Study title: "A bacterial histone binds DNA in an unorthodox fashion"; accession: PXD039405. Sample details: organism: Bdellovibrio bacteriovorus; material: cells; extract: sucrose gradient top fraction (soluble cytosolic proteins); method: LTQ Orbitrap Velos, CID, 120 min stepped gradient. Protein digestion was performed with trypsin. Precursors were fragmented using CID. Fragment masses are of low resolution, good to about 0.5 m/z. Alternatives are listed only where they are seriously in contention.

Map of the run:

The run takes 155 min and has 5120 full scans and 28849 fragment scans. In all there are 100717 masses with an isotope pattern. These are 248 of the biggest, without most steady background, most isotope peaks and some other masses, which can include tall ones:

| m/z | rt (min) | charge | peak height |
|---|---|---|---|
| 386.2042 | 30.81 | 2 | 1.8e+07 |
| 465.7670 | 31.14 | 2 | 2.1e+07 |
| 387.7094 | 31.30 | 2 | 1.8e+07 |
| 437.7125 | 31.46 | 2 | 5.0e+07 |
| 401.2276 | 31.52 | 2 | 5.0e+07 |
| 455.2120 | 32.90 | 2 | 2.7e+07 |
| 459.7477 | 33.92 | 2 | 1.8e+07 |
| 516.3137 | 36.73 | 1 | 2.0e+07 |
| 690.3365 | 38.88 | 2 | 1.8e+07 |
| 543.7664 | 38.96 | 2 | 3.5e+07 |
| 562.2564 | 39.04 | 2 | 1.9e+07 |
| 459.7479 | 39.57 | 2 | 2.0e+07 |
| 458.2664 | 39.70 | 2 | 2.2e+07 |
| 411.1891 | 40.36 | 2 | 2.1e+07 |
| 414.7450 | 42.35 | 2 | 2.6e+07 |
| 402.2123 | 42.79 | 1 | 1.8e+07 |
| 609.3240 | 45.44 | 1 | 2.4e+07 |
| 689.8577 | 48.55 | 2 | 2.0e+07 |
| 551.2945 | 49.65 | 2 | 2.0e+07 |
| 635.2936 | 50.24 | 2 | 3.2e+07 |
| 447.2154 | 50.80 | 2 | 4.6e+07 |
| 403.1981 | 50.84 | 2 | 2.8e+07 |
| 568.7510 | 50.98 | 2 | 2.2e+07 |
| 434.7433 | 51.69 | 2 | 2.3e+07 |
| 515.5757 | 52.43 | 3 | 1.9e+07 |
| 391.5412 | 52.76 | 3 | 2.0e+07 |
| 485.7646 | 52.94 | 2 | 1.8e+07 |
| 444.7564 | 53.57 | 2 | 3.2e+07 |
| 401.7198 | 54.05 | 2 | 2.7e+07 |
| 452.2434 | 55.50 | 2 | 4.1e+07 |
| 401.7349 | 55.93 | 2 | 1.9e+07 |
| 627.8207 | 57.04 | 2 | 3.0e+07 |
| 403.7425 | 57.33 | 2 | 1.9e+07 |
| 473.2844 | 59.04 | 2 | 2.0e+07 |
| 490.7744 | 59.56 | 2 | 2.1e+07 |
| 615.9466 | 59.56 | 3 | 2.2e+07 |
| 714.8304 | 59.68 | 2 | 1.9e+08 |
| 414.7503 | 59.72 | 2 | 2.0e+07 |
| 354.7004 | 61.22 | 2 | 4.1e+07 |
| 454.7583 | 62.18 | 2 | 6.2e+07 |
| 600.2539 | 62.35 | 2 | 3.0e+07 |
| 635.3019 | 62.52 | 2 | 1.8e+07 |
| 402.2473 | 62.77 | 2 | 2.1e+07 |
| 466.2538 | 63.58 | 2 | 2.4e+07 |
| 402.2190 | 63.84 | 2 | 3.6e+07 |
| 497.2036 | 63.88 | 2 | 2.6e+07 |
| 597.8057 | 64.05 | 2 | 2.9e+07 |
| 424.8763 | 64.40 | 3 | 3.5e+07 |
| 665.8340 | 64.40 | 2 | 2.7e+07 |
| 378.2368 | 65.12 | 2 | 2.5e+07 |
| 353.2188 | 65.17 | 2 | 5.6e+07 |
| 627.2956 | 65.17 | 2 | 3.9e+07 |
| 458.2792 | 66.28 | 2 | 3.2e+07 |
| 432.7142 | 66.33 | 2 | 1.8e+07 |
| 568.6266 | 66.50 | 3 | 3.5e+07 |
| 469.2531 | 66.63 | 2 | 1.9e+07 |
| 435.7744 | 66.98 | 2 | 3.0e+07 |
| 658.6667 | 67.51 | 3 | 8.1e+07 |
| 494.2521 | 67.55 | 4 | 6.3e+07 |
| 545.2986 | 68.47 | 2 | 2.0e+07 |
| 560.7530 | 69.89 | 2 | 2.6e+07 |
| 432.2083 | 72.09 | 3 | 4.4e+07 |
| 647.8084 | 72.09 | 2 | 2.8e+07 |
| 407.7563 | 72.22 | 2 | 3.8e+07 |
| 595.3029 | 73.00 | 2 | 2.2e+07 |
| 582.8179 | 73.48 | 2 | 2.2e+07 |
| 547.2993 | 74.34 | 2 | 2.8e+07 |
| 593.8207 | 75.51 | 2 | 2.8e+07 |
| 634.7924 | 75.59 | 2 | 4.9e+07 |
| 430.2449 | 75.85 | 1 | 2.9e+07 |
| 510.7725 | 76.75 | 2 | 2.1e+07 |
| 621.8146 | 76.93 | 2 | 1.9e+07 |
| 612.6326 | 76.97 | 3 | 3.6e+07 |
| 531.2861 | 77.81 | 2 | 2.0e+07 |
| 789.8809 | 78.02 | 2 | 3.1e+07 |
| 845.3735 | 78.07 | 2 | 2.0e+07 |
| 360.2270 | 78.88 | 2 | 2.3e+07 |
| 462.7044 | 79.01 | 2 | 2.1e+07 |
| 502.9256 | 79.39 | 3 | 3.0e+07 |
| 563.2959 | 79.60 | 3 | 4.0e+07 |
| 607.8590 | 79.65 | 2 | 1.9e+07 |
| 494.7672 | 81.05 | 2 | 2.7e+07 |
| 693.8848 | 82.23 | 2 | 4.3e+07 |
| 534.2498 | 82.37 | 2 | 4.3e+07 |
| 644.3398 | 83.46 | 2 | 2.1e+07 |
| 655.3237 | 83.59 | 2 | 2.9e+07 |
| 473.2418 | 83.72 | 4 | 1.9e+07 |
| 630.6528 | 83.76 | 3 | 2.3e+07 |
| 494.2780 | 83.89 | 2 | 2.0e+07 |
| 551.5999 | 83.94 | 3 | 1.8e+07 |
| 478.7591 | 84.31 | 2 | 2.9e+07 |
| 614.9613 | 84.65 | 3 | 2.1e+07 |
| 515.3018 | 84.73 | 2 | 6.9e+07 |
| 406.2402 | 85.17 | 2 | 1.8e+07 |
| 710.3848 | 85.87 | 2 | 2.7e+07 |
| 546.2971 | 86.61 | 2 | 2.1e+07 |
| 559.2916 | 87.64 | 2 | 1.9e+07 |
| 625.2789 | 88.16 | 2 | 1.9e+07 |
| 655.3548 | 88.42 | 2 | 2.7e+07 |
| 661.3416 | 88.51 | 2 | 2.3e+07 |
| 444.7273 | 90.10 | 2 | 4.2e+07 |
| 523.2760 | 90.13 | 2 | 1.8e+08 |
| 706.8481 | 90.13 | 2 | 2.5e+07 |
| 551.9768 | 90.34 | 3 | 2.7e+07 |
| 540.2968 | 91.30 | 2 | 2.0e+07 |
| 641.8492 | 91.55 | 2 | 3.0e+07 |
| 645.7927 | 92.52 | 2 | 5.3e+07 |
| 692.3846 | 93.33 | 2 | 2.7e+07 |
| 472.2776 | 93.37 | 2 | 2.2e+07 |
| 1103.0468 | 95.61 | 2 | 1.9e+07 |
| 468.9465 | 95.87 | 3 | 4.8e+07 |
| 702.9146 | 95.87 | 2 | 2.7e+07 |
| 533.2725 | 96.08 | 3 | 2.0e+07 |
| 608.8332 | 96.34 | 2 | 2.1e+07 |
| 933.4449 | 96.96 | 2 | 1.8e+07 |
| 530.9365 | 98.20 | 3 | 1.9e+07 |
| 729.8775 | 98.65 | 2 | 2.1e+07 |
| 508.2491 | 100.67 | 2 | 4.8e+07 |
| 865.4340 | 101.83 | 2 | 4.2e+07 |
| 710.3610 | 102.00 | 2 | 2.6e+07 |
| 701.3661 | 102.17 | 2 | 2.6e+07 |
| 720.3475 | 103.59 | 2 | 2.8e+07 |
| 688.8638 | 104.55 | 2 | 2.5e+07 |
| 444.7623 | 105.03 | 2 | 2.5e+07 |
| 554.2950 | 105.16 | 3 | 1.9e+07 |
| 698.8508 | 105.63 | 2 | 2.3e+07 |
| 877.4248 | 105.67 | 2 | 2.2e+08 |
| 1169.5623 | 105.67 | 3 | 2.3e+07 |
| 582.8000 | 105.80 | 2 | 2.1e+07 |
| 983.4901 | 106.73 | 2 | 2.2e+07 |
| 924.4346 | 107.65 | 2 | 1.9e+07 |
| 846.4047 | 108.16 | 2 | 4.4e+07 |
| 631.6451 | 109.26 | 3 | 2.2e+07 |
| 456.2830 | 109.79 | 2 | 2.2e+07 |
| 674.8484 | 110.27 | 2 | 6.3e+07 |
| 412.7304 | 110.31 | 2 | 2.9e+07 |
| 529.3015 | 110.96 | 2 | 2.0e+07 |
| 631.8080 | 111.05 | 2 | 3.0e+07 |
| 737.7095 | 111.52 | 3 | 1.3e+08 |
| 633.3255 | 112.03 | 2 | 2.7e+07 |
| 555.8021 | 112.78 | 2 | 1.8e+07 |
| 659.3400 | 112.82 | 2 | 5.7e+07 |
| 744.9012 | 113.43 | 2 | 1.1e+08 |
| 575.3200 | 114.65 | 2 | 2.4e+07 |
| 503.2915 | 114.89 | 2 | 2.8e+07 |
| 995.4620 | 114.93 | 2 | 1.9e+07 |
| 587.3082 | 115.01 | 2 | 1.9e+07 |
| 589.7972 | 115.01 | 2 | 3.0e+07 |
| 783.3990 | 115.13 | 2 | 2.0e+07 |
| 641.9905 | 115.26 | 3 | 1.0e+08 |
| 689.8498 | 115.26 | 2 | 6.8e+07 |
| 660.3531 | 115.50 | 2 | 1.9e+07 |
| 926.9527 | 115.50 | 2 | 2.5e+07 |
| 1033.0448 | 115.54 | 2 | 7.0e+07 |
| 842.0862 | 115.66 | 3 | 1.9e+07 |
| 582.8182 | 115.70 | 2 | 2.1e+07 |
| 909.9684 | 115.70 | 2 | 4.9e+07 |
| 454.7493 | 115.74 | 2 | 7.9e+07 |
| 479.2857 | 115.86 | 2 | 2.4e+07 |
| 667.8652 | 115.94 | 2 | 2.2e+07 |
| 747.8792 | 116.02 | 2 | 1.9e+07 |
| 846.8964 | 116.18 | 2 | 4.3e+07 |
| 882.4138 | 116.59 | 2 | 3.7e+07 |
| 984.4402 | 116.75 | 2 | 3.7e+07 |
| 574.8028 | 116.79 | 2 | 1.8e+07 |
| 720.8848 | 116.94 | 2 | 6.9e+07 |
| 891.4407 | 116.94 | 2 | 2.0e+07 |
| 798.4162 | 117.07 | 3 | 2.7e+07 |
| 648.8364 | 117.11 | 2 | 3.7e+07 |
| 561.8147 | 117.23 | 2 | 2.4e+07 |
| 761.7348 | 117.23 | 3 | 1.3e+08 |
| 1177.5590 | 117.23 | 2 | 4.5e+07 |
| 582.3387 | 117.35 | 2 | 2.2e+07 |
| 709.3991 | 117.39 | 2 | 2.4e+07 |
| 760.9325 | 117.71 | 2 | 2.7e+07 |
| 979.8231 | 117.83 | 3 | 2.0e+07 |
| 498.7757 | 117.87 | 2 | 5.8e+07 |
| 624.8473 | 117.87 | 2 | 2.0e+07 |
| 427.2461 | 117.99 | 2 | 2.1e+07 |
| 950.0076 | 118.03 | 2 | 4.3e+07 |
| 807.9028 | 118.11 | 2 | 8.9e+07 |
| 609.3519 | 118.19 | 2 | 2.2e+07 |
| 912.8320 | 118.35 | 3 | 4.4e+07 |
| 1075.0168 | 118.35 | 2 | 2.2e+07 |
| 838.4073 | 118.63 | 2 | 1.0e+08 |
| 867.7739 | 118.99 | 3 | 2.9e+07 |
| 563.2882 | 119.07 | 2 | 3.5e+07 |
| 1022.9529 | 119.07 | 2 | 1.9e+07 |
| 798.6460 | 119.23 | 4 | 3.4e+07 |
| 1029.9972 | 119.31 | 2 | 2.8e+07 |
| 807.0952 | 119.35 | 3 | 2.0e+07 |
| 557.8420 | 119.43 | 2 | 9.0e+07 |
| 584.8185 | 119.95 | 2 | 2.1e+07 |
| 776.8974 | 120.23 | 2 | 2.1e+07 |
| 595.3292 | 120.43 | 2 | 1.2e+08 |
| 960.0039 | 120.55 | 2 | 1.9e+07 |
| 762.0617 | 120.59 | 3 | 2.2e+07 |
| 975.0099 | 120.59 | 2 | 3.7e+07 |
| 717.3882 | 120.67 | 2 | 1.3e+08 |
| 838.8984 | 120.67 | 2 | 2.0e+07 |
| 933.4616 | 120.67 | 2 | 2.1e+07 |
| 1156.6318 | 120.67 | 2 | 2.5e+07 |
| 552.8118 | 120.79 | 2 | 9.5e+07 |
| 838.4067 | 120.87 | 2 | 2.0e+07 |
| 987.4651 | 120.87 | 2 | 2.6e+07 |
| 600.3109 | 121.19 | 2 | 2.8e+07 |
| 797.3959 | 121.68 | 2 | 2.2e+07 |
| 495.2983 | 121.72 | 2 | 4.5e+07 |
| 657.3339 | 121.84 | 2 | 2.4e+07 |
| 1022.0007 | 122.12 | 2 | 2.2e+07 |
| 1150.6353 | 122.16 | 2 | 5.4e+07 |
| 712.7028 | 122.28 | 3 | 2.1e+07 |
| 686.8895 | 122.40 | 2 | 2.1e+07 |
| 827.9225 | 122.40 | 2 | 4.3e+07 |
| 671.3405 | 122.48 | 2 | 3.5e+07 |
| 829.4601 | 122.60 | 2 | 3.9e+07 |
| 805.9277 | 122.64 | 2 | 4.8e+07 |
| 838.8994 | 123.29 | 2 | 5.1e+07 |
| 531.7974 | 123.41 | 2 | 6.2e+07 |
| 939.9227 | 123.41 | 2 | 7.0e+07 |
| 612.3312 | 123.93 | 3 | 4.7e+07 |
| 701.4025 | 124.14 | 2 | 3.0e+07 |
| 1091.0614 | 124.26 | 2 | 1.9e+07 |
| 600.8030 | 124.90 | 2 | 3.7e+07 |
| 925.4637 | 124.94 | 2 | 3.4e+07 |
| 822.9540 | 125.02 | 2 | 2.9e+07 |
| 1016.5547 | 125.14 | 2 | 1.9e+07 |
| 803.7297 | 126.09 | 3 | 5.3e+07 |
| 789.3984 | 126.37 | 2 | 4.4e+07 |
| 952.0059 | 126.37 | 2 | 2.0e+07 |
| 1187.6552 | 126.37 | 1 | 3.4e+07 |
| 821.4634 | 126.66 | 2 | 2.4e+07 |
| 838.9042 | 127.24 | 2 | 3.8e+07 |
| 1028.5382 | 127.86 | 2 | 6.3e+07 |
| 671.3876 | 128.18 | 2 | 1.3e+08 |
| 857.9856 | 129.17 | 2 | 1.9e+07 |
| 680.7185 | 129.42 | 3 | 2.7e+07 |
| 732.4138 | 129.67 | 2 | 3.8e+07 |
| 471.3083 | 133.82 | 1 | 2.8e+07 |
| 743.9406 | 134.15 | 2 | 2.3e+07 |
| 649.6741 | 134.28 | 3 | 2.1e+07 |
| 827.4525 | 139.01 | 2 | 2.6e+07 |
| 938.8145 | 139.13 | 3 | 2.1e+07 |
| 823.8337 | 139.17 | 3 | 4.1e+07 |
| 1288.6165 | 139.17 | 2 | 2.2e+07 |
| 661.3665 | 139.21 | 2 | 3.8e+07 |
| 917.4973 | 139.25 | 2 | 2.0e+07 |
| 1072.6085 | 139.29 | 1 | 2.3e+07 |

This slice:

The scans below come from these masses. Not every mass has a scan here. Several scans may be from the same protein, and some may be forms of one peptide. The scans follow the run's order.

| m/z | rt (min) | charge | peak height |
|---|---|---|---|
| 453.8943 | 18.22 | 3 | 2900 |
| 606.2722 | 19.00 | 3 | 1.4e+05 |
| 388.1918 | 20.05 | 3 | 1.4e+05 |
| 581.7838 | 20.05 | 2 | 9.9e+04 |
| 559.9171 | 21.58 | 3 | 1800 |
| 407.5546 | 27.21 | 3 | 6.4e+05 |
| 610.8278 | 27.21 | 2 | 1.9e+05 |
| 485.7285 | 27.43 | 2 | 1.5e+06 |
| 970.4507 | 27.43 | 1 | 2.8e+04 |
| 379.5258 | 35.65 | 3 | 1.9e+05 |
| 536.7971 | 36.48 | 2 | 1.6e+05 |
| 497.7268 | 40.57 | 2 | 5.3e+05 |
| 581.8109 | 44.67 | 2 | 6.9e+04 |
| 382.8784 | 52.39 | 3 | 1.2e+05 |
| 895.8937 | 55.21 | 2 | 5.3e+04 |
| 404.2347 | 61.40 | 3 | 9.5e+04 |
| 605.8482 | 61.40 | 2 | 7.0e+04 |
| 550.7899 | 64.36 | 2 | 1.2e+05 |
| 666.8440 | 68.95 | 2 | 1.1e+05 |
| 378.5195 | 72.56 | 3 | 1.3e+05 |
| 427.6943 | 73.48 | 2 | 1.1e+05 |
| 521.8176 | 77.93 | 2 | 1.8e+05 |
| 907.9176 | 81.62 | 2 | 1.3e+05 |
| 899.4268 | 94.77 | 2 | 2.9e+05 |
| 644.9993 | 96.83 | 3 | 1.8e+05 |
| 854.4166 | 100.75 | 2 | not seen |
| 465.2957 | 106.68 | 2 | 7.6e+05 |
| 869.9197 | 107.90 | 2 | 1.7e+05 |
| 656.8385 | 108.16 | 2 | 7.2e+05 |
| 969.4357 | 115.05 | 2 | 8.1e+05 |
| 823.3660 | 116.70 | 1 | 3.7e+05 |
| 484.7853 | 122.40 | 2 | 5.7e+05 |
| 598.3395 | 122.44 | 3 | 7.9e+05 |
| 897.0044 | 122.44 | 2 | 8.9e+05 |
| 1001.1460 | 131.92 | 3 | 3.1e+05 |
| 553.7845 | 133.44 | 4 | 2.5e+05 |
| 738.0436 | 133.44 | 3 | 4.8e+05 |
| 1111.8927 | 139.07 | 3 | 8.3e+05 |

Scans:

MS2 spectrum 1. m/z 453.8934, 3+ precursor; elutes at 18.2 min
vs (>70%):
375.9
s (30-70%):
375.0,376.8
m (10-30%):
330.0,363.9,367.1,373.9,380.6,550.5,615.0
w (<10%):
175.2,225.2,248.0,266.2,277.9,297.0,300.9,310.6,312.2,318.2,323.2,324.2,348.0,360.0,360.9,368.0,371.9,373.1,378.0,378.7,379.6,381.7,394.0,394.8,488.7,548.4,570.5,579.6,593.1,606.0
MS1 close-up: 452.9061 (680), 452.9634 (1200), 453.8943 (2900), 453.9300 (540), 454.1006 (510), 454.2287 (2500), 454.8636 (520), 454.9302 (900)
Ions assigned: [(175.2, "y1"), (312.2, "y2"), (548.4, "y4"), (550.5, "y8++"), (615.0, "y9++"), (606.0, "y9-H2O++")]
Best candidate: MEK[Carbamidomethyl]HQTVHHR, 25% / MEKH[Carbamidomethyl]QTVHHR, 10% / MQNSLHRNTMK, 5%
Source protein: Uncharacterized protein (Bd2852, Q6MJC8), if the peptide is right

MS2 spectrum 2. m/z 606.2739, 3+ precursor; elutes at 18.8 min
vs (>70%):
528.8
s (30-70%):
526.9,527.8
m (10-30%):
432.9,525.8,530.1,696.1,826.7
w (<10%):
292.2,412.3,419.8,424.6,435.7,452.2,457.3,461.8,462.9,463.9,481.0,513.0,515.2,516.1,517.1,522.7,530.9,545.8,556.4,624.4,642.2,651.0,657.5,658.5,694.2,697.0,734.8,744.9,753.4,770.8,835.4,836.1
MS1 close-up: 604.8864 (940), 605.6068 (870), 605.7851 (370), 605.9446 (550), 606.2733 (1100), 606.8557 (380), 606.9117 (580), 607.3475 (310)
Ions assigned: none
Best candidate: no reliable match

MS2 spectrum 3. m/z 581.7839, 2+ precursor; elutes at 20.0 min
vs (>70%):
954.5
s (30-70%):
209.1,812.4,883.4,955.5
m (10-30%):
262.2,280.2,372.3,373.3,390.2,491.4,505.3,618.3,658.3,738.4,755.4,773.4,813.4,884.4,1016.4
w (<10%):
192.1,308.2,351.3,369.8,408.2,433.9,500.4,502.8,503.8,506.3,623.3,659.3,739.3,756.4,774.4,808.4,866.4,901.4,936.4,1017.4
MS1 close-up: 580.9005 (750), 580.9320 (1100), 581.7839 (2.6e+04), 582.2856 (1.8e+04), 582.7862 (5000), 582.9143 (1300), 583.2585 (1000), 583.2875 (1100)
Ions assigned: [(390.2, "y3"), (505.3, "y4"), (618.3, "y5"), (755.4, "y6"), (812.4, "y7"), (883.4, "y8"), (954.5, "y9"), (209.1, "b2"), (280.2, "b3"), (351.3, "b4"), (408.2, "b5"), (658.3, "b7"), (773.4, "b8"), (901.4, "b9"), (1016.4, "b10"), (372.3, "y3-H2O"), (373.3, "y3-NH3"), (738.4, "y6-NH3"), (866.4, "y8-NH3"), (936.4, "y9-H2O"), (192.1, "b2-NH3"), (262.2, "y2 or b3-H2O"), (506.3, "y4 13C"), (659.3, "b7 13C"), (739.3, "y6-NH3 13C"), (774.4, "b8 13C"), (813.4, "y7 13C"), (955.5, "y9 13C"), (1017.4, "b10 13C")]
Best candidate: AHAAGHIDQDK, 99%
Source protein: Pilus assembly protein (Bd0115, Q6MRG9)

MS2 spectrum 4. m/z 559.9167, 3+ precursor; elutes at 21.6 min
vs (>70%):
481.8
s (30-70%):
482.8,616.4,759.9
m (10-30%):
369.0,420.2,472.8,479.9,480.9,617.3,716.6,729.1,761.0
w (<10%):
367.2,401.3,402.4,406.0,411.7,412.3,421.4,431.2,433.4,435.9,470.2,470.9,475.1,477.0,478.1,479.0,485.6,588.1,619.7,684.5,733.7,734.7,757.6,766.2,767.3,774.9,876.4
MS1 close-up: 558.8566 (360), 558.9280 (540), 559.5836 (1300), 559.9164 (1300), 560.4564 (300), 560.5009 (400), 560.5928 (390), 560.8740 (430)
Ions assigned: [(420.2, "y4"), (616.4, "y6"), (475.1, "y8++"), (619.7, "y10++"), (716.6, "y12++"), (759.9, "y13++"), (729.1, "b7"), (876.4, "b8"), (766.2, "b14++"), (617.3, "y6 13C")]
Best candidate: SASGHC[Carbamidomethyl]EM[Oxidation]K[Carboxymethyl]PVSADK, 75%
Source protein: Phosphoenolpyruvate synthase (ppsA, Q6MIK2), if the peptide is right

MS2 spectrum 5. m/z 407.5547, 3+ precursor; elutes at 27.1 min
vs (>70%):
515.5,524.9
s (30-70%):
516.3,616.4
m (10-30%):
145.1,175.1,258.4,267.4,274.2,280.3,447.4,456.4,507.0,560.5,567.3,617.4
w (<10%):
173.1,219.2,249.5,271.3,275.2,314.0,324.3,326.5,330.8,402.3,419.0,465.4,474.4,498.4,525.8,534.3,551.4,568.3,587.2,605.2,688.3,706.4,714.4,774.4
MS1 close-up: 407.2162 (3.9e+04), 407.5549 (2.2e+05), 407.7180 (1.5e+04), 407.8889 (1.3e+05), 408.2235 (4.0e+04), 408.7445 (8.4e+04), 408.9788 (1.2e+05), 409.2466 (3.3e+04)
Ions assigned: [(175.1, "y1"), (274.2, "y2"), (402.3, "y3"), (515.5, "y4"), (616.4, "y5"), (774.4, "y7"), (456.4, "y8++"), (524.9, "y9++"), (560.5, "y10++"), (173.1, "b2"), (534.3, "b5"), (605.2, "b6"), (706.4, "b7"), (474.4, "b9++"), (498.4, "y4-NH3"), (551.4, "y10-H2O++"), (587.2, "b6-H2O"), (688.3, "b7-H2O"), (465.4, "b9-H2O++"), (145.1, "a2"), (447.4, "b4 or y8-H2O++"), (617.4, "y5 13C")]
Best candidate: TAHHSATLQVR, 99%
Source protein: Uncharacterized protein (Bd2852, Q6MJC8)

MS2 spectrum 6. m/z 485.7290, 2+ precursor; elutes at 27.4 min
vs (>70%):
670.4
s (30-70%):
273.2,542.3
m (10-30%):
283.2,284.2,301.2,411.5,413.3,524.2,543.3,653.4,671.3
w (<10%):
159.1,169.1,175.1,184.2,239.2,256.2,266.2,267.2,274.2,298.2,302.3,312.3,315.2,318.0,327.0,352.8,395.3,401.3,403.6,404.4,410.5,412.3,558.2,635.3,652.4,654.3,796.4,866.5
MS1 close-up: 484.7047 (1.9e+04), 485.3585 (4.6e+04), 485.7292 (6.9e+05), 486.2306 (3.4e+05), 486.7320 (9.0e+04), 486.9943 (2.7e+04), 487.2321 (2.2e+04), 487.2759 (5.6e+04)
Ions assigned: [(175.1, "y1"), (312.3, "y2"), (413.3, "y3"), (542.3, "y4"), (670.4, "y5"), (301.2, "b2"), (558.2, "b4"), (796.4, "b6"), (395.3, "y3-H2O"), (524.2, "y4-H2O"), (652.4, "y5-H2O"), (653.4, "y5-NH3"), (283.2, "b2-H2O"), (284.2, "b2-NH3"), (273.2, "a2"), (401.3, "a3"), (159.1, "W immonium"), (543.3, "y4 13C"), (654.3, "y5-NH3 13C"), (671.3, "y5 13C")]
Best candidate: NWQETHR, 99%
Source protein: Uncharacterized protein (Bd2852, Q6MJC8)

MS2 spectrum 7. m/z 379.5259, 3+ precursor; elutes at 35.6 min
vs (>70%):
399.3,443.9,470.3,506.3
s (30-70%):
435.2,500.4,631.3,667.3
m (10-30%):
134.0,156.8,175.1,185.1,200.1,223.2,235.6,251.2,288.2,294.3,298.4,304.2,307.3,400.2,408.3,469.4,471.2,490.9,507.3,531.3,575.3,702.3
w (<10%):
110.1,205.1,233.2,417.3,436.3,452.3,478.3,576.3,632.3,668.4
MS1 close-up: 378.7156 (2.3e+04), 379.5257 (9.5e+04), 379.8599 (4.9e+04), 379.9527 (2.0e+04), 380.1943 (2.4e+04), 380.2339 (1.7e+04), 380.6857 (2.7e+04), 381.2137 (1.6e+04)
Ions assigned: none
Best candidate: unknown

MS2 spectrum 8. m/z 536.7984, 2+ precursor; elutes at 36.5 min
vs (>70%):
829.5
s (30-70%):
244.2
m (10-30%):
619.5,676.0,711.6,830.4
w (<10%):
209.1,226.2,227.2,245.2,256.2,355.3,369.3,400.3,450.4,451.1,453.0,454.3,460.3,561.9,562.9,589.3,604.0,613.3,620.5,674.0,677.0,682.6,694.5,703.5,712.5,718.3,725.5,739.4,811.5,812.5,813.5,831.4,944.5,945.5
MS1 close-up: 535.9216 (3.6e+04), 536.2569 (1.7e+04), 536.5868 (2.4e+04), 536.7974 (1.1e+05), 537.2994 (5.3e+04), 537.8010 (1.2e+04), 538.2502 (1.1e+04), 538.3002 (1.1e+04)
Ions assigned: [(244.2, "y2"), (718.3, "y6"), (944.5, "y8"), (829.5, "b7"), (226.2, "y2-H2O"), (811.5, "b7-H2O"), (812.5, "b7-NH3"), (813.5, "b7-NH3 13C"), (830.4, "b7 13C"), (945.5, "y8 13C")]
Best candidate: KLIEETDPK, 99%
Source protein: Phosphoenolpyruvate synthase (ppsA, Q6MIK2)

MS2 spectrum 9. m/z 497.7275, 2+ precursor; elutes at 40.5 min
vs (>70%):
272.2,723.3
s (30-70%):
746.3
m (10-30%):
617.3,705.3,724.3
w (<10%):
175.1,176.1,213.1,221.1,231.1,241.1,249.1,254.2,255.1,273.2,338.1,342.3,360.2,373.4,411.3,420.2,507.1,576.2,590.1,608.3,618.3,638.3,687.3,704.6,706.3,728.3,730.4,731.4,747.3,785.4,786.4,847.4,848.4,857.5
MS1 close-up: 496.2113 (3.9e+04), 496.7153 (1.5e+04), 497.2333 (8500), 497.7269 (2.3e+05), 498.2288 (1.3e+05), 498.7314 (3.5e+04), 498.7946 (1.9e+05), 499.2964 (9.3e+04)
Ions assigned: [(175.1, "y1"), (272.2, "y2"), (617.3, "y5"), (746.3, "y6"), (847.4, "y7"), (249.1, "b2"), (507.1, "b4"), (608.3, "b5"), (723.3, "b6"), (254.2, "y2-H2O"), (231.1, "b2-H2O"), (360.2, "b3-H2O"), (590.1, "b5-H2O"), (705.3, "b6-H2O"), (221.1, "a2"), (618.3, "y5 13C"), (724.3, "b6 13C"), (747.3, "y6 13C"), (848.4, "y7 13C")]
Best candidate: FTEETDPR, 99%
Source protein: Phosphoenolpyruvate synthase (ppsA, Q6MIK2)

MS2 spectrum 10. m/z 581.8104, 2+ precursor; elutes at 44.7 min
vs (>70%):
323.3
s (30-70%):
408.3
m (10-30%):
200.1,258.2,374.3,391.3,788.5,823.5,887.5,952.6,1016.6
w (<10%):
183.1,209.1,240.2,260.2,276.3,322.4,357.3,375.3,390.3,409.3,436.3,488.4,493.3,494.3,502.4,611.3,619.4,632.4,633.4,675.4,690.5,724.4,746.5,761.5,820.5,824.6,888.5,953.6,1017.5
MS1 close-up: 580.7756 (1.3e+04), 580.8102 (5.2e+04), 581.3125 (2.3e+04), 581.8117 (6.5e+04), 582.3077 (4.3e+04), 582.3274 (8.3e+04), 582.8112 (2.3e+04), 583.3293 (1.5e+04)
Ions assigned: [(276.3, "y2"), (375.3, "y3"), (488.4, "y4"), (746.5, "y6"), (675.4, "b5"), (788.5, "b6"), (887.5, "b7"), (1016.6, "b8"), (258.2, "y2-H2O"), (357.3, "y3-H2O"), (888.5, "b7 13C"), (1017.5, "b8 13C")]
Best candidate: M[Oxidation]LREELVEK, 99%
Source protein: Phosphoenolpyruvate synthase (ppsA, Q6MIK2)

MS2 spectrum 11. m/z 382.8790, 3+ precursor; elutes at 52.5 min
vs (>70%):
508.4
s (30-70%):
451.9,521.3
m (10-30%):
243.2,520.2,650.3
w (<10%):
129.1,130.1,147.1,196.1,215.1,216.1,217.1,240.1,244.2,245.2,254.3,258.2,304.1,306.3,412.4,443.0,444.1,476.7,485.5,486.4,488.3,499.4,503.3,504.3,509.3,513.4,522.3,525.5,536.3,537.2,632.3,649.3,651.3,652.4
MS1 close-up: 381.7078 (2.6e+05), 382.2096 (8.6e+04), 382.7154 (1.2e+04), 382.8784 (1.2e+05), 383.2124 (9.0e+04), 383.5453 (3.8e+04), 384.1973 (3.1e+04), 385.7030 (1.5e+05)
Ions assigned: [(147.1, "y1"), (488.3, "y4"), (451.9, "y7++"), (508.4, "y8++"), (217.1, "a2")]
Best candidate: MLREELVEK, 95%
Source protein: Phosphoenolpyruvate synthase (ppsA, Q6MIK2)

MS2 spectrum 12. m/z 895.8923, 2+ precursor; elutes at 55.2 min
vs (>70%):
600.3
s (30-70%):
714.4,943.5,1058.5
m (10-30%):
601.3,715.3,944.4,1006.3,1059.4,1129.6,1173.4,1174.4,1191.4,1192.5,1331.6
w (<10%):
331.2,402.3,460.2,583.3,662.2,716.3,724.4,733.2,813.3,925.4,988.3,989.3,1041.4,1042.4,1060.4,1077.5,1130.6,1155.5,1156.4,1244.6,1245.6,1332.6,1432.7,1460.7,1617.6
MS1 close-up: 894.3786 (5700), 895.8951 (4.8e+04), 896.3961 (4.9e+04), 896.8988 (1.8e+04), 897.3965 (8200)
Ions assigned: [(331.2, "y3"), (402.3, "y4"), (600.3, "y6"), (714.4, "y7"), (943.5, "y10"), (1058.5, "y11"), (1129.6, "y12"), (1244.6, "y13"), (1331.6, "y14"), (1432.7, "y15"), (460.2, "b4"), (662.2, "b6"), (733.2, "b7"), (1006.3, "b10"), (1077.5, "b11"), (1191.4, "b12"), (1460.7, "b15"), (583.3, "y6-NH3"), (925.4, "y10-H2O"), (1041.4, "y11-NH3"), (988.3, "b10-H2O"), (1173.4, "b12-H2O"), (1174.4, "b12-NH3"), (601.3, "y6 13C"), (944.4, "y10 13C"), (1130.6, "y12 13C"), (1192.5, "b12 13C"), (1245.6, "y13 13C"), (1332.6, "y14 13C")]
Best candidate: NDETSDADGTANPTAGVR, 99%
Source protein: TonB-dependent receptor (Bd1572, Q6MMQ4)

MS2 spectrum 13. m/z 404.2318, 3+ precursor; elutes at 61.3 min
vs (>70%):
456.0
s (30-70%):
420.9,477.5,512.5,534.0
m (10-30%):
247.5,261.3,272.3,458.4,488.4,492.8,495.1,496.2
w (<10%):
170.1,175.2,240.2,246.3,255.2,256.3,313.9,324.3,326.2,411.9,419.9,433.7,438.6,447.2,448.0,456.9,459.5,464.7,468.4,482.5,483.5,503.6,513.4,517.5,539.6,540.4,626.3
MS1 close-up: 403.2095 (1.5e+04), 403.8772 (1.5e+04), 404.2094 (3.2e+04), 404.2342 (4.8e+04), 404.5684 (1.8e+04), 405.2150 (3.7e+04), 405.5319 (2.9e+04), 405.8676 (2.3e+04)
Ions assigned: [(175.2, "y1"), (246.3, "y2"), (420.9, "y8++"), (477.5, "y9++"), (534.0, "y10++"), (433.7, "b9++"), (411.9, "y8-H2O++"), (468.4, "y9-H2O++"), (240.2, "b3-H2O"), (458.4, "y4 or b5")]
Best candidate: GSLLSHSAIVAR, 90%
Source protein: Phosphoenolpyruvate synthase (ppsA, Q6MIK2)

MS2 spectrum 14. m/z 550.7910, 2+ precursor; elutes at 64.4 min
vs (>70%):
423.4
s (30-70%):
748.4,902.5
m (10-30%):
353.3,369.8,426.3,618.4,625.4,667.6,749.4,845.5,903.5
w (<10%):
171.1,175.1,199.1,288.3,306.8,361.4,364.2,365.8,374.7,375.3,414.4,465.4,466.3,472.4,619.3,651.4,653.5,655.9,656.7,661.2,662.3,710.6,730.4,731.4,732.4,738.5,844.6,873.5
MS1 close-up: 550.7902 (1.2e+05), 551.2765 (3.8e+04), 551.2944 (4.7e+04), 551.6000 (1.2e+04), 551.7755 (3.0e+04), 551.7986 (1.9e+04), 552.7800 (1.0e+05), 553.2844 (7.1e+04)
Ions assigned: [(175.1, "y1"), (651.4, "y5"), (748.4, "y6"), (374.7, "y6++"), (845.5, "y7"), (423.4, "y7++"), (902.5, "y8"), (199.1, "b2"), (353.3, "b4"), (730.4, "y6-H2O"), (171.1, "a2"), (749.4, "y6 13C"), (903.5, "y8 13C")]
Best candidate: VVGPPTPYDR, 99%
Source protein: Transcriptional regulator, MarR family (Bd1451, Q6MN15)

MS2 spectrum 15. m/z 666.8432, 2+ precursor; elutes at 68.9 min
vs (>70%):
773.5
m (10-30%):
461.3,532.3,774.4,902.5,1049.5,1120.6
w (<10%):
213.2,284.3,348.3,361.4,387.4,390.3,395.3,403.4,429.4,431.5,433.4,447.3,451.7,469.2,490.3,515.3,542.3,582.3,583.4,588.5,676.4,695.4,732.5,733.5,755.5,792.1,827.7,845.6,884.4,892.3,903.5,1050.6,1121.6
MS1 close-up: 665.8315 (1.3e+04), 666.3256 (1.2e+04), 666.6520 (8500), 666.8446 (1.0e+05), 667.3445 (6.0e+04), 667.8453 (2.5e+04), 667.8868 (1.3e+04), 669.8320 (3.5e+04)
Ions assigned: [(433.4, "y4"), (676.4, "y7"), (773.5, "y8"), (387.4, "y8++"), (902.5, "y9"), (1049.5, "y10"), (1120.6, "y11"), (213.2, "b2"), (284.3, "b3"), (755.5, "y8-H2O"), (884.4, "y9-H2O"), (542.3, "b5-H2O"), (403.4, "a4"), (532.3, "a5"), (774.4, "y8 13C"), (903.5, "y9 13C"), (1050.6, "y10 13C"), (1121.6, "y11 13C")]
Best candidate: IVAFEPGGEQGTK, 99%
Source protein: Probable chemoreceptor glutamine deamidase CheD (cheD, Q6MJE9)

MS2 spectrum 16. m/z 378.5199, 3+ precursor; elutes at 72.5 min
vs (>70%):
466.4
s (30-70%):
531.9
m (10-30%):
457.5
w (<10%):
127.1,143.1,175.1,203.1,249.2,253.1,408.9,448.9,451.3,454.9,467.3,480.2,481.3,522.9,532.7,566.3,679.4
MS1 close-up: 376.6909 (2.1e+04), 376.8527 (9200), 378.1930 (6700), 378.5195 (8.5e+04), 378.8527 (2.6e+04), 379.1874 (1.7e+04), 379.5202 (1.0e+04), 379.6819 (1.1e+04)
Ions assigned: [(451.3, "y3"), (566.3, "y4"), (679.4, "y5"), (408.9, "y6++"), (466.4, "y7++"), (531.9, "y8++"), (203.1, "b2"), (480.2, "b8++"), (457.5, "y7-H2O++"), (522.9, "y8-H2O++")]
Best candidate: AMDHLDLYR, 99%
Source protein: tRNA threonylcarbamoyladenosine biosynthesis protein TsaE (Bd1933, Q6MLS3)

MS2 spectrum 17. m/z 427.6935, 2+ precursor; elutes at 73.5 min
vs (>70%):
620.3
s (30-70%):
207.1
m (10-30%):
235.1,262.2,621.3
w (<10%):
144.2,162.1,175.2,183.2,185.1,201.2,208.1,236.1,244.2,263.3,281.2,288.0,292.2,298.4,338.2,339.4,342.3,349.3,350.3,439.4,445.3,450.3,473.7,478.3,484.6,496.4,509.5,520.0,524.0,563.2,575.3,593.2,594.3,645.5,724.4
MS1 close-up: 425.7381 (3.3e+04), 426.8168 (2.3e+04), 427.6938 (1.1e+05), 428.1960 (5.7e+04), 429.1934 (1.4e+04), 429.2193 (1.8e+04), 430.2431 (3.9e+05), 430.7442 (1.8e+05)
Ions assigned: [(262.2, "y2"), (563.2, "y4"), (620.3, "y5"), (235.1, "b2"), (292.2, "b3"), (478.3, "b4"), (593.2, "b5"), (575.3, "b5-H2O"), (207.1, "a2"), (450.3, "a4"), (594.3, "b5 13C"), (621.3, "y5 13C")]
Best candidate: SFGWDSR, 99%
Source protein: Glutathionylspermidine synthase pre-ATP-grasp-like domain-containing protein (Bd3526, Q6MHL5)

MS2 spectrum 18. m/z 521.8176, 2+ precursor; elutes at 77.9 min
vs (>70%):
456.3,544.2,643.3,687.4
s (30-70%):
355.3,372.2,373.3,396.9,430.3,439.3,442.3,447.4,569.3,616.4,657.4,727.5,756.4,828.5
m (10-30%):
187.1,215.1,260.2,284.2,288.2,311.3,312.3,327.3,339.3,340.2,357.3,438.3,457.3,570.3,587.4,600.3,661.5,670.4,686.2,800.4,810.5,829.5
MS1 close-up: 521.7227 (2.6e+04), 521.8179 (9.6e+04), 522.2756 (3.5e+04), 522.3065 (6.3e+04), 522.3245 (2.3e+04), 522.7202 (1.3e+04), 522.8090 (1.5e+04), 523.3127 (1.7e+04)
Ions assigned: [(456.3, "y4"), (569.3, "y5"), (670.4, "y6"), (727.5, "y7"), (828.5, "y8"), (215.1, "b2"), (587.4, "b6"), (438.3, "y4-H2O"), (810.5, "y8-H2O"), (187.1, "a2"), (288.2, "a3"), (355.3, "b4-H2O or y7-H2O++"), (457.3, "y4 13C"), (570.3, "y5 13C"), (829.5, "y8 13C")]
Best candidate: LTTGTLPIAR, 95%
Source protein: Phage related tail fibre protein (Bd2565, Q6MK48)

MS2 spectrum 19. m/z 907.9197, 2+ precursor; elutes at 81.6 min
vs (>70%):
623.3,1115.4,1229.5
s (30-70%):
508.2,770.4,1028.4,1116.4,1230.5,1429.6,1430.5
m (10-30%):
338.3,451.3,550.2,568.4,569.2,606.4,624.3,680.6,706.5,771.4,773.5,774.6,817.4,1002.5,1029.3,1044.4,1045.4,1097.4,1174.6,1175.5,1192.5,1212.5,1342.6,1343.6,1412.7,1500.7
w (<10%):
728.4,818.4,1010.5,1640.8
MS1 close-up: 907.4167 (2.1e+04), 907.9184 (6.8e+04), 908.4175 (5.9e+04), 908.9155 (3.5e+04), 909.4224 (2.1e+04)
Ions assigned: [(338.3, "y2"), (451.3, "y3"), (508.2, "y4"), (623.3, "y5"), (770.4, "y6"), (1028.4, "y8"), (1115.4, "y9"), (1229.5, "y10"), (1342.6, "y11"), (1429.6, "y12"), (1500.7, "y13"), (1192.5, "b11"), (1640.8, "b15"), (1010.5, "y8-H2O"), (1097.4, "y9-H2O"), (1212.5, "y10-NH3"), (1412.7, "y12-NH3"), (706.5, "y12-H2O++"), (568.4, "b6-H2O"), (569.2, "b6-NH3"), (1175.5, "b11-NH3"), (606.4, "y10-H2O++ or y5-NH3"), (624.3, "y5 13C"), (771.4, "y6 13C"), (1029.3, "y8 13C"), (1116.4, "y9 13C"), (1230.5, "y10 13C"), (1343.6, "y11 13C"), (1430.5, "y12 13C")]
Best candidate: VNTASLNSEEM[Oxidation]N[Deamidated]GLYR, 98%
Source protein: Phosphoenolpyruvate synthase (ppsA, Q6MIK2)

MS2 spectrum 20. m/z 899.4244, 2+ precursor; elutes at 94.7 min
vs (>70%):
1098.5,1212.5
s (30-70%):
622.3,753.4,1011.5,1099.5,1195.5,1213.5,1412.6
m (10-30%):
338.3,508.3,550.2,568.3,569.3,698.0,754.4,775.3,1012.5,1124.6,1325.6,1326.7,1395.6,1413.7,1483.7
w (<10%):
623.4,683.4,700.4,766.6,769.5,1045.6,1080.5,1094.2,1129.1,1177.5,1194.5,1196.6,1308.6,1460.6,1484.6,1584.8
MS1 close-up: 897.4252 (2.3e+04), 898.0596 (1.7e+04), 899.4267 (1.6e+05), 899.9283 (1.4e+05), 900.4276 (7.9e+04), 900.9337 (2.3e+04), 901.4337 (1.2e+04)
Compared with scan 19, the neutral mass is about 16.99 Da lighter. The peaks in common include that scan's y2 and y4. Moved by the same mass: scan 19's y6 to 753.4, y8 to 1011.5, y9 to 1098.5, y10 to 1212.5, y11 to 1325.6.
Ions assigned: [(338.3, "y2"), (508.3, "y4"), (622.3, "y5"), (753.4, "y6"), (1011.5, "y8"), (1098.5, "y9"), (550.2, "y9++"), (1212.5, "y10"), (1325.6, "y11"), (1412.6, "y12"), (1483.7, "y13"), (1584.8, "y14"), (700.4, "b7"), (1045.6, "b10"), (1460.6, "b14"), (1080.5, "y9-H2O"), (1194.5, "y10-H2O"), (1308.6, "y11-NH3"), (1395.6, "y12-NH3"), (698.0, "y12-H2O++"), (568.3, "b6-H2O"), (683.4, "b7-NH3"), (769.5, "b8-H2O"), (623.4, "y5 13C"), (754.4, "y6 13C"), (1012.5, "y8 13C"), (1099.5, "y9 13C"), (1213.5, "y10 13C"), (1326.7, "y11 13C"), (1413.7, "y12 13C"), (1484.6, "y13 13C")]
Best candidate: VNTASLNSEEMNGLYR, 99%
Source protein: Phosphoenolpyruvate synthase (ppsA, Q6MIK2)

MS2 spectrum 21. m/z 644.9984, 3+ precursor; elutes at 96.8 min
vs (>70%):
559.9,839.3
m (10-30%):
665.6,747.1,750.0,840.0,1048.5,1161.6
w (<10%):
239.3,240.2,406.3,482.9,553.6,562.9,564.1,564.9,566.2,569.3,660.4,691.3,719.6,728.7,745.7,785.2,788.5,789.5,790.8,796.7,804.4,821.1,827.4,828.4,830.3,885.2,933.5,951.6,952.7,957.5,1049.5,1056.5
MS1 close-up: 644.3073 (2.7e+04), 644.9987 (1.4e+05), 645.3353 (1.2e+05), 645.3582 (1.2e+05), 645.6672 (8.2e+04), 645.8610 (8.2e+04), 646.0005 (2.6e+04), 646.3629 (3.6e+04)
Ions assigned: [(660.4, "y6"), (788.5, "y7"), (951.6, "y8"), (665.6, "y11++"), (747.1, "y12++"), (790.8, "y13++"), (839.3, "y14++"), (559.9, "y14+++"), (933.5, "y8-H2O"), (239.3, "b2-H2O"), (827.4, "b7-H2O"), (789.5, "y7 13C"), (952.7, "y8 13C")]
Best candidate: QQPSYLQHYQSLIAEK, 90%
Source protein: Glutathionylspermidine synthase pre-ATP-grasp-like domain-containing protein (Bd3526, Q6MHL5)

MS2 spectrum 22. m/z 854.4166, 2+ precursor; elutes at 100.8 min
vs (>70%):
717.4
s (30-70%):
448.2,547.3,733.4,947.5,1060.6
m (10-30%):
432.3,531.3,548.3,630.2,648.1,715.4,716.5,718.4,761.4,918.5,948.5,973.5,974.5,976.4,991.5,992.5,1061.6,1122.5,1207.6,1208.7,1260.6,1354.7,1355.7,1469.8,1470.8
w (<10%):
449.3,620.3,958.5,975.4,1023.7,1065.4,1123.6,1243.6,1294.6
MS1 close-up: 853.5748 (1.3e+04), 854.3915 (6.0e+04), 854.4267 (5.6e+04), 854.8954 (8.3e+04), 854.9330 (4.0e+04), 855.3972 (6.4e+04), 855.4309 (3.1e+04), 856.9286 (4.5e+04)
Ions assigned: [(620.3, "y6"), (717.4, "y7"), (947.5, "y9"), (1060.6, "y10"), (1207.6, "y11"), (1354.7, "y12"), (1469.8, "y13"), (761.4, "b6"), (991.5, "b8"), (630.2, "b5-H2O"), (973.5, "b8-H2O"), (733.4, "a6"), (718.4, "y7 13C"), (948.5, "y9 13C"), (974.5, "b8-H2O 13C"), (992.5, "b8 13C"), (1061.6, "y10 13C"), (1208.7, "y11 13C"), (1355.7, "y12 13C"), (1470.8, "y13 13C")]
Best candidate: HTDFFLTEPSSSALR, 99%
Source protein: Glutathionylspermidine synthase pre-ATP-grasp-like domain-containing protein (Bd3526, Q6MHL5)

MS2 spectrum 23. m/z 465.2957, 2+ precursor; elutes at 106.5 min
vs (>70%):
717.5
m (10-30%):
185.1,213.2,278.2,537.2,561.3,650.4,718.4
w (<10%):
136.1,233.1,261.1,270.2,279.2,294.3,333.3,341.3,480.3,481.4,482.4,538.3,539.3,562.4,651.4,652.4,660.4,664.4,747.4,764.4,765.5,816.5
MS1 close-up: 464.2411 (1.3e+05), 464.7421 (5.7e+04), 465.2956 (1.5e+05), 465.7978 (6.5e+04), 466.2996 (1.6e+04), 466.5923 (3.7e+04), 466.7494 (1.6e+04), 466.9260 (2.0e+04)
Ions assigned: [(294.3, "y2"), (561.3, "y5"), (660.4, "y6"), (717.5, "y7"), (816.5, "y8"), (213.2, "b2"), (270.2, "b3"), (482.4, "b5"), (333.3, "y3-H2O"), (185.1, "a2"), (341.3, "a4"), (718.4, "y7 13C")]
Best candidate: LVGVLPGFK, 99%
Source protein: Phosphoenolpyruvate synthase (ppsA, Q6MIK2)

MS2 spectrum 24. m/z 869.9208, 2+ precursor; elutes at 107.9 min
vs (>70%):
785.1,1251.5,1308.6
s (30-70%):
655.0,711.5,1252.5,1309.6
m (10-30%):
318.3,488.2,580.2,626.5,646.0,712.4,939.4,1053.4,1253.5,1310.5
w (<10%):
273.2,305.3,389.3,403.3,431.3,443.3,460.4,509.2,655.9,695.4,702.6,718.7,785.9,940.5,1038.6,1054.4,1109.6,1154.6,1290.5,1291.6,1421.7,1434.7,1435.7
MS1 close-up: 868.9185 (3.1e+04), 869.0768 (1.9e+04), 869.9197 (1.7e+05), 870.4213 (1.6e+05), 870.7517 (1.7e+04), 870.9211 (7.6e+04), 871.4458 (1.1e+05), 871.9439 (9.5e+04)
Ions assigned: [(305.3, "y3"), (509.2, "y5"), (580.2, "y6"), (695.4, "y7"), (939.4, "y9"), (1053.4, "y10"), (1154.6, "y11"), (1251.5, "y12"), (626.5, "y12++"), (1308.6, "y13"), (655.0, "y13++"), (1421.7, "y14"), (711.5, "y14++"), (785.1, "y15++"), (318.3, "b3"), (431.3, "b4"), (488.2, "b5"), (1434.7, "b14"), (1290.5, "y13-H2O"), (1291.6, "y13-NH3"), (646.0, "y13-H2O++"), (403.3, "a4"), (460.4, "a5"), (940.5, "y9 13C"), (1054.4, "y10 13C"), (1252.5, "y12 13C"), (1309.6, "y13 13C")]
Best candidate: VAFLGPTNEDDAGFSAK, 99%
Source protein: Pilus assembly protein (Bd0115, Q6MRG9)

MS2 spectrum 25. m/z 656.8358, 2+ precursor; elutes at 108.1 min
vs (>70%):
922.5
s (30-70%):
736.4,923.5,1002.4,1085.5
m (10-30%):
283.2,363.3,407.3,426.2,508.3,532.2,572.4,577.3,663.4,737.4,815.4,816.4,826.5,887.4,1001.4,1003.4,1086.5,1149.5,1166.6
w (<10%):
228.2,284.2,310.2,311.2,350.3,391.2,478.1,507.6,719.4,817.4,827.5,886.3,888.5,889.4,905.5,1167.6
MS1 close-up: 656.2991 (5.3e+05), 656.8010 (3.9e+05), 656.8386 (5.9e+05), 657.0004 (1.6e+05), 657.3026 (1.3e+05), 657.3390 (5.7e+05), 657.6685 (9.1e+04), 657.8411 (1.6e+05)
Ions assigned: [(407.3, "y3"), (508.3, "y4"), (736.4, "y6"), (922.5, "y7"), (1085.5, "y8"), (228.2, "b3"), (391.2, "b4"), (577.3, "b5"), (1166.6, "b10"), (719.4, "y6-NH3"), (905.5, "y7-NH3"), (889.4, "b8-NH3"), (1149.5, "b10-NH3"), (363.3, "a4"), (737.4, "y6 13C"), (923.5, "y7 13C"), (1086.5, "y8 13C")]
Best candidate: GAVYWNNTFIK, 99%
Source protein: Phosphoenolpyruvate synthase (ppsA, Q6MIK2)

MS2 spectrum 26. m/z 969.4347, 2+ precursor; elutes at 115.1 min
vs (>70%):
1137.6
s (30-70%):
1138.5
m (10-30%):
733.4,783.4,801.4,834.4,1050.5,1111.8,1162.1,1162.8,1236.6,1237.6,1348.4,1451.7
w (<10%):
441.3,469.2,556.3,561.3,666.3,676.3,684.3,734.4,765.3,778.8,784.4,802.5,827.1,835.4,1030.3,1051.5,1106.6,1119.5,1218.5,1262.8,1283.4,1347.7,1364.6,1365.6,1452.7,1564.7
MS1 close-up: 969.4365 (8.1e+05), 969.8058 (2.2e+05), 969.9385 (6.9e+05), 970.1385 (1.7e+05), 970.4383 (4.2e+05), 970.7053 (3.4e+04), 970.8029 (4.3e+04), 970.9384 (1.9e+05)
Ions assigned: [(561.3, "y4"), (676.3, "y5"), (733.4, "y6"), (834.4, "y7"), (1050.5, "y9"), (1137.6, "y10"), (1236.6, "y11"), (1364.6, "y12"), (1451.7, "y13"), (1564.7, "y14"), (801.4, "b7"), (1119.5, "y10-H2O"), (1218.5, "y11-H2O"), (1347.7, "y12-NH3"), (469.2, "b4-H2O"), (556.3, "b5-H2O"), (684.3, "b6-H2O"), (783.4, "b7-H2O"), (734.4, "y6 13C"), (802.5, "b7 13C"), (835.4, "y7 13C"), (1051.5, "y9 13C"), (1138.5, "y10 13C"), (1237.6, "y11 13C"), (1365.6, "y12 13C"), (1452.7, "y13 13C")]
Best candidate: EEDLSQVSSETGDWDLK, 99%
Source protein: Phosphoenolpyruvate synthase (ppsA, Q6MIK2)

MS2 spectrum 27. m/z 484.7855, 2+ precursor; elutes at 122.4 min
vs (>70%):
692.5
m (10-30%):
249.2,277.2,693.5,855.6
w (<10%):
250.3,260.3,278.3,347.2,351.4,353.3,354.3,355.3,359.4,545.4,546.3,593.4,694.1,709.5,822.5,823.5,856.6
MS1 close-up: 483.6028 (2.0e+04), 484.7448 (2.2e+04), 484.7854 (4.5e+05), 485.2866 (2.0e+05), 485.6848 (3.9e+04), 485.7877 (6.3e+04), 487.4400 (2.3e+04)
Ions assigned: [(260.3, "y2"), (545.4, "y4"), (692.5, "y5"), (855.6, "y6"), (277.2, "b2"), (709.5, "b5"), (822.5, "b6"), (249.2, "a2"), (546.3, "y4 13C"), (693.5, "y5 13C"), (823.5, "b6 13C"), (856.6, "y6 13C")]
Best candidate: IYFWVLK, 99%
Source protein: Phosphoenolpyruvate synthase (ppsA, Q6MIK2)

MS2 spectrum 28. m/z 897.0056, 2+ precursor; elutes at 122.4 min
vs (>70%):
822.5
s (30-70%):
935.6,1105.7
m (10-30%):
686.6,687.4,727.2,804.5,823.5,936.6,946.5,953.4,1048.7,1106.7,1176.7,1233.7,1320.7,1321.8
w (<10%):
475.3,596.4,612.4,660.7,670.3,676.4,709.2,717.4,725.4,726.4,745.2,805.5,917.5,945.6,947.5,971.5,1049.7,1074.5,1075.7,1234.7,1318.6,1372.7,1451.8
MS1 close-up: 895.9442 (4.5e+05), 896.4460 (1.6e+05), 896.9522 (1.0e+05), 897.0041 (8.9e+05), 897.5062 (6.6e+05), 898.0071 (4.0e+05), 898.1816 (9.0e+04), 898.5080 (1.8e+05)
Ions assigned: [(475.3, "y4"), (612.4, "y5"), (725.4, "y6"), (822.5, "y7"), (935.6, "y8"), (1048.7, "y9"), (1105.7, "y10"), (1176.7, "y11"), (1233.7, "y12"), (1320.7, "y13"), (660.7, "y13++"), (1451.8, "y14"), (726.4, "y14++"), (745.2, "b8"), (971.5, "b10"), (1318.6, "b13"), (804.5, "y7-H2O"), (917.5, "y8-H2O"), (670.3, "b7-H2O"), (953.4, "b10-H2O"), (823.5, "y7 13C"), (936.6, "y8 13C"), (1049.7, "y9 13C"), (1106.7, "y10 13C"), (1234.7, "y12 13C"), (1321.8, "y13 13C")]
Best candidate: DLLMSGAGLLPLHSQLK, 99%
Source protein: Uncharacterized protein (Bd2852, Q6MJC8)

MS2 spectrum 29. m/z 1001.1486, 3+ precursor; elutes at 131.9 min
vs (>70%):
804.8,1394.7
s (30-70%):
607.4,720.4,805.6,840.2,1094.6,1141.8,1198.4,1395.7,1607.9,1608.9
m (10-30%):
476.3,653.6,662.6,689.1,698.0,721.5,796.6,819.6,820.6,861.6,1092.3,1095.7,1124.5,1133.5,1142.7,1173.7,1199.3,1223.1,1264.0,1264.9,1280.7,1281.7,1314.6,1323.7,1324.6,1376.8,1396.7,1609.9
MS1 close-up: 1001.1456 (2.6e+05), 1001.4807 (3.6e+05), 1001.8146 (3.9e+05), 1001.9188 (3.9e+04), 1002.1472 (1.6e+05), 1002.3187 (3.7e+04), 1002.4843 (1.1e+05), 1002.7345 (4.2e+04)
Ions assigned: [(476.3, "y4"), (607.4, "y5"), (720.4, "y6"), (819.6, "y7"), (1094.6, "y9"), (1280.7, "y10"), (1607.9, "y13"), (804.8, "y13++"), (840.2, "y14++"), (1124.5, "b9"), (1323.7, "b11"), (662.6, "b11++"), (1394.7, "b12"), (698.0, "b12++"), (861.6, "b15++"), (1092.3, "b18++"), (1141.8, "b19++"), (1198.4, "b20++"), (1264.0, "b21++"), (689.1, "b12-H2O++"), (721.5, "y6 13C"), (820.6, "y7 13C"), (1095.7, "y9 13C"), (1281.7, "y10 13C"), (1324.6, "b11 13C"), (1395.7, "b12 13C"), (1608.9, "y13 13C")]
Best candidate: EQFDREVGYQAAPTEWFQVLMTAER, 90%
Source protein: Uncharacterized protein (Bd2852, Q6MJC8)

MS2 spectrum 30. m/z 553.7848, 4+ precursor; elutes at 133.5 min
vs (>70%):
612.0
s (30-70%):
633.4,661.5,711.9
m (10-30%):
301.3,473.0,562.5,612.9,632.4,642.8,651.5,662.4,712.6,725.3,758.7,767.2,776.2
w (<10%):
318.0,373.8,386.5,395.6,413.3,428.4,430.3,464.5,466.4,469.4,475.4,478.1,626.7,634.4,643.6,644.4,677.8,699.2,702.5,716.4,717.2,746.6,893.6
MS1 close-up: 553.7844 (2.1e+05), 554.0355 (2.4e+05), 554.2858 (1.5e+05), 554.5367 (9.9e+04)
Ions assigned: [(633.4, "y5"), (746.6, "y6"), (373.8, "y6++"), (893.6, "y7"), (562.5, "y9++"), (612.0, "y10++"), (661.5, "y11++"), (711.9, "y12++"), (776.2, "y13++"), (301.3, "b2"), (413.3, "y3-H2O"), (767.2, "y13-H2O++"), (430.3, "b3-H2O"), (644.4, "b5-H2O"), (651.5, "b11-H2O++"), (634.4, "y5 13C")]
Best candidate: YHFTIQTVVDDFLTTFHK, 99%
Source protein: Phosphoenolpyruvate synthase (ppsA, Q6MIK2)

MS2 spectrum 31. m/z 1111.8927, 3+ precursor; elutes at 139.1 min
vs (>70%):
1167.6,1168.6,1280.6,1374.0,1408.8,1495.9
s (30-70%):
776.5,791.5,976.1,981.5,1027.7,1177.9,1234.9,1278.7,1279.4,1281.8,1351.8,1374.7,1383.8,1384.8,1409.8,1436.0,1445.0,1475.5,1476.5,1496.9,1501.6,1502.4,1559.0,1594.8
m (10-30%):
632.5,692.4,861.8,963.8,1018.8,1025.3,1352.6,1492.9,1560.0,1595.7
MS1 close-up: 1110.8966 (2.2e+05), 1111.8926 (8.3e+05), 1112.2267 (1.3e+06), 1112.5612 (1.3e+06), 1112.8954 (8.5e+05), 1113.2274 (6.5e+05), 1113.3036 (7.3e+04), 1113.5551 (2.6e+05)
Ions assigned: [(632.5, "y5"), (981.5, "y8"), (1167.6, "y10"), (1280.6, "y11"), (1408.8, "y13"), (1495.9, "y14"), (1594.8, "y15"), (976.1, "y19++"), (1025.3, "y20++"), (791.5, "b7"), (1383.8, "b13"), (963.8, "b19++"), (1027.7, "b21++"), (1234.9, "b25++"), (1501.6, "b29++"), (1559.0, "b30++"), (861.8, "b17-H2O++"), (1018.8, "b21-H2O++"), (692.4, "b6 or b13++"), (1351.8, "y12 or b27++"), (1445.0, "y28++ or b28++"), (1168.6, "y10 13C"), (1281.8, "y11 13C"), (1384.8, "b13 13C"), (1409.8, "y13 13C"), (1496.9, "y14 13C"), (1595.7, "y15 13C")]
Best candidate: KTDTFVVSSVYGVGEGLVSGALDADSFWLDAK, 99%
Source protein: Phosphoenolpyruvate synthase (ppsA, Q6MIK2)

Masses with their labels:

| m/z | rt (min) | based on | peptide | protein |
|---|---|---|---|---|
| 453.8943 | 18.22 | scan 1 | MEK[Carbamidomethyl]HQTVHHR (only a guess) | Uncharacterized protein (Q6MJC8), if the peptide is right |
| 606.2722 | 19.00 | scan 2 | unassigned | - |
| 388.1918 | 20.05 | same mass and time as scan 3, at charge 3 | AHAAGHIDQDK | Pilus assembly protein (Q6MRG9) |
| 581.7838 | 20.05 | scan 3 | AHAAGHIDQDK | Pilus assembly protein (Q6MRG9) |
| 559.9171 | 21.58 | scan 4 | SASGHC[Carbamidomethyl]EM[Oxidation]K[Carboxymethyl]PVSADK (uncertain) | ppsA, if the peptide is right |
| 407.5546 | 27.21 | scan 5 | TAHHSATLQVR | Uncharacterized protein (Q6MJC8) |
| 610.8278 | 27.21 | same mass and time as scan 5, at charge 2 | TAHHSATLQVR | Uncharacterized protein (Q6MJC8) |
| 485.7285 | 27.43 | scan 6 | NWQETHR | Uncharacterized protein (Q6MJC8) |
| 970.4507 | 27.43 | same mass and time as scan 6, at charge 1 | NWQETHR | Uncharacterized protein (Q6MJC8) |
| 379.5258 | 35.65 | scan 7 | unassigned | - |
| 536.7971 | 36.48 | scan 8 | KLIEETDPK | ppsA |
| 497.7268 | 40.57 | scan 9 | FTEETDPR | ppsA |
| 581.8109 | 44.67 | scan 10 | M[Oxidation]LREELVEK | ppsA |
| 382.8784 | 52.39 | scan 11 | MLREELVEK | ppsA |
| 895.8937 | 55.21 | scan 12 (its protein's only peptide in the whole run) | NDETSDADGTANPTAGVR | TonB-dependent receptor (Q6MMQ4) (rests on one peptide) |
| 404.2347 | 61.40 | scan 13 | GSLLSHSAIVAR | ppsA |
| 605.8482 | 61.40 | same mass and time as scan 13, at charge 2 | GSLLSHSAIVAR | ppsA |
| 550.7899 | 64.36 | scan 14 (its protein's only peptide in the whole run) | VVGPPTPYDR | Transcriptional regulator, MarR family (Q6MN15) (rests on one peptide) |
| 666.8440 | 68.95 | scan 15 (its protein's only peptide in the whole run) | IVAFEPGGEQGTK | cheD (rests on one peptide) |
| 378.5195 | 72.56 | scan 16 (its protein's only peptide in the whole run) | AMDHLDLYR | tRNA threonylcarbamoyladenosine biosynthesis protein TsaE (Q6MLS3) (rests on one peptide) |
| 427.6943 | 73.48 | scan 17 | SFGWDSR | Glutathionylspermidine synthase pre-ATP-grasp-like domain-containing protein (Q6MHL5) |
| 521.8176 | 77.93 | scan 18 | LTTGTLPIAR | Phage related tail fibre protein (Q6MK48) |
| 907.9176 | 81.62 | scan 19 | VNTASLNSEEM[Oxidation]N[Deamidated]GLYR | ppsA |
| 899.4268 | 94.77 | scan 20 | VNTASLNSEEMNGLYR | ppsA |
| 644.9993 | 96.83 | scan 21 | QQPSYLQHYQSLIAEK | Glutathionylspermidine synthase pre-ATP-grasp-like domain-containing protein (Q6MHL5) |
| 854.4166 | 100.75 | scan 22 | HTDFFLTEPSSSALR | Glutathionylspermidine synthase pre-ATP-grasp-like domain-containing protein (Q6MHL5) |
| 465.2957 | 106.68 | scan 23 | LVGVLPGFK | ppsA |
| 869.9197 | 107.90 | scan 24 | VAFLGPTNEDDAGFSAK | Pilus assembly protein (Q6MRG9) |
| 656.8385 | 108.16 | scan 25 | GAVYWNNTFIK | ppsA |
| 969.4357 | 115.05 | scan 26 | EEDLSQVSSETGDWDLK | ppsA |
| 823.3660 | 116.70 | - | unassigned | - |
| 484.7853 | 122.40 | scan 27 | IYFWVLK | ppsA |
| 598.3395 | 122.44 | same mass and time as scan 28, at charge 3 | DLLMSGAGLLPLHSQLK | Uncharacterized protein (Q6MJC8) |
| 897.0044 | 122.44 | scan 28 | DLLMSGAGLLPLHSQLK | Uncharacterized protein (Q6MJC8) |
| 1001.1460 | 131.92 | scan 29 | EQFDREVGYQAAPTEWFQVLMTAER | Uncharacterized protein (Q6MJC8) |
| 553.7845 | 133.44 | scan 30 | YHFTIQTVVDDFLTTFHK | ppsA |
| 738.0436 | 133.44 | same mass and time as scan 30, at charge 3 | YHFTIQTVVDDFLTTFHK | ppsA |
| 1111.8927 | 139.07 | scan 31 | KTDTFVVSSVYGVGEGLVSGALDADSFWLDAK | ppsA |

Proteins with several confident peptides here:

- Scans 3 and 24: 2 peptides of Pilus assembly protein (Bd0115, Q6MRG9). These scans cover residues 59-69 and 146-162 of its 213 residues.
- Scans 5, 6, 28 and 29: 4 peptides of Uncharacterized protein (Bd2852, Q6MJC8). These scans cover residues 4-14, 30-54, 107-123 and 145-151 of its 159 residues. Scan 1 may belong here too.
- Scans 8, 9, 10, 11, 13, 19, 20, 23, 25, 26, 27, 30 and 31: 11 peptides of Phosphoenolpyruvate synthase (ppsA, Q6MIK2). These scans cover residues 197-228, 232-240, 262-277, 394-402, 451-468, 568-576, 666-672, 753-760, 765-792 and 846-857 of its 894 residues. Scan 4 may belong here too.
- Scans 17, 21 and 22: 3 peptides of Glutathionylspermidine synthase pre-ATP-grasp-like domain-containing protein (Bd3526, Q6MHL5). These scans cover residues 59-74, 180-186 and 206-220 of its 387 residues.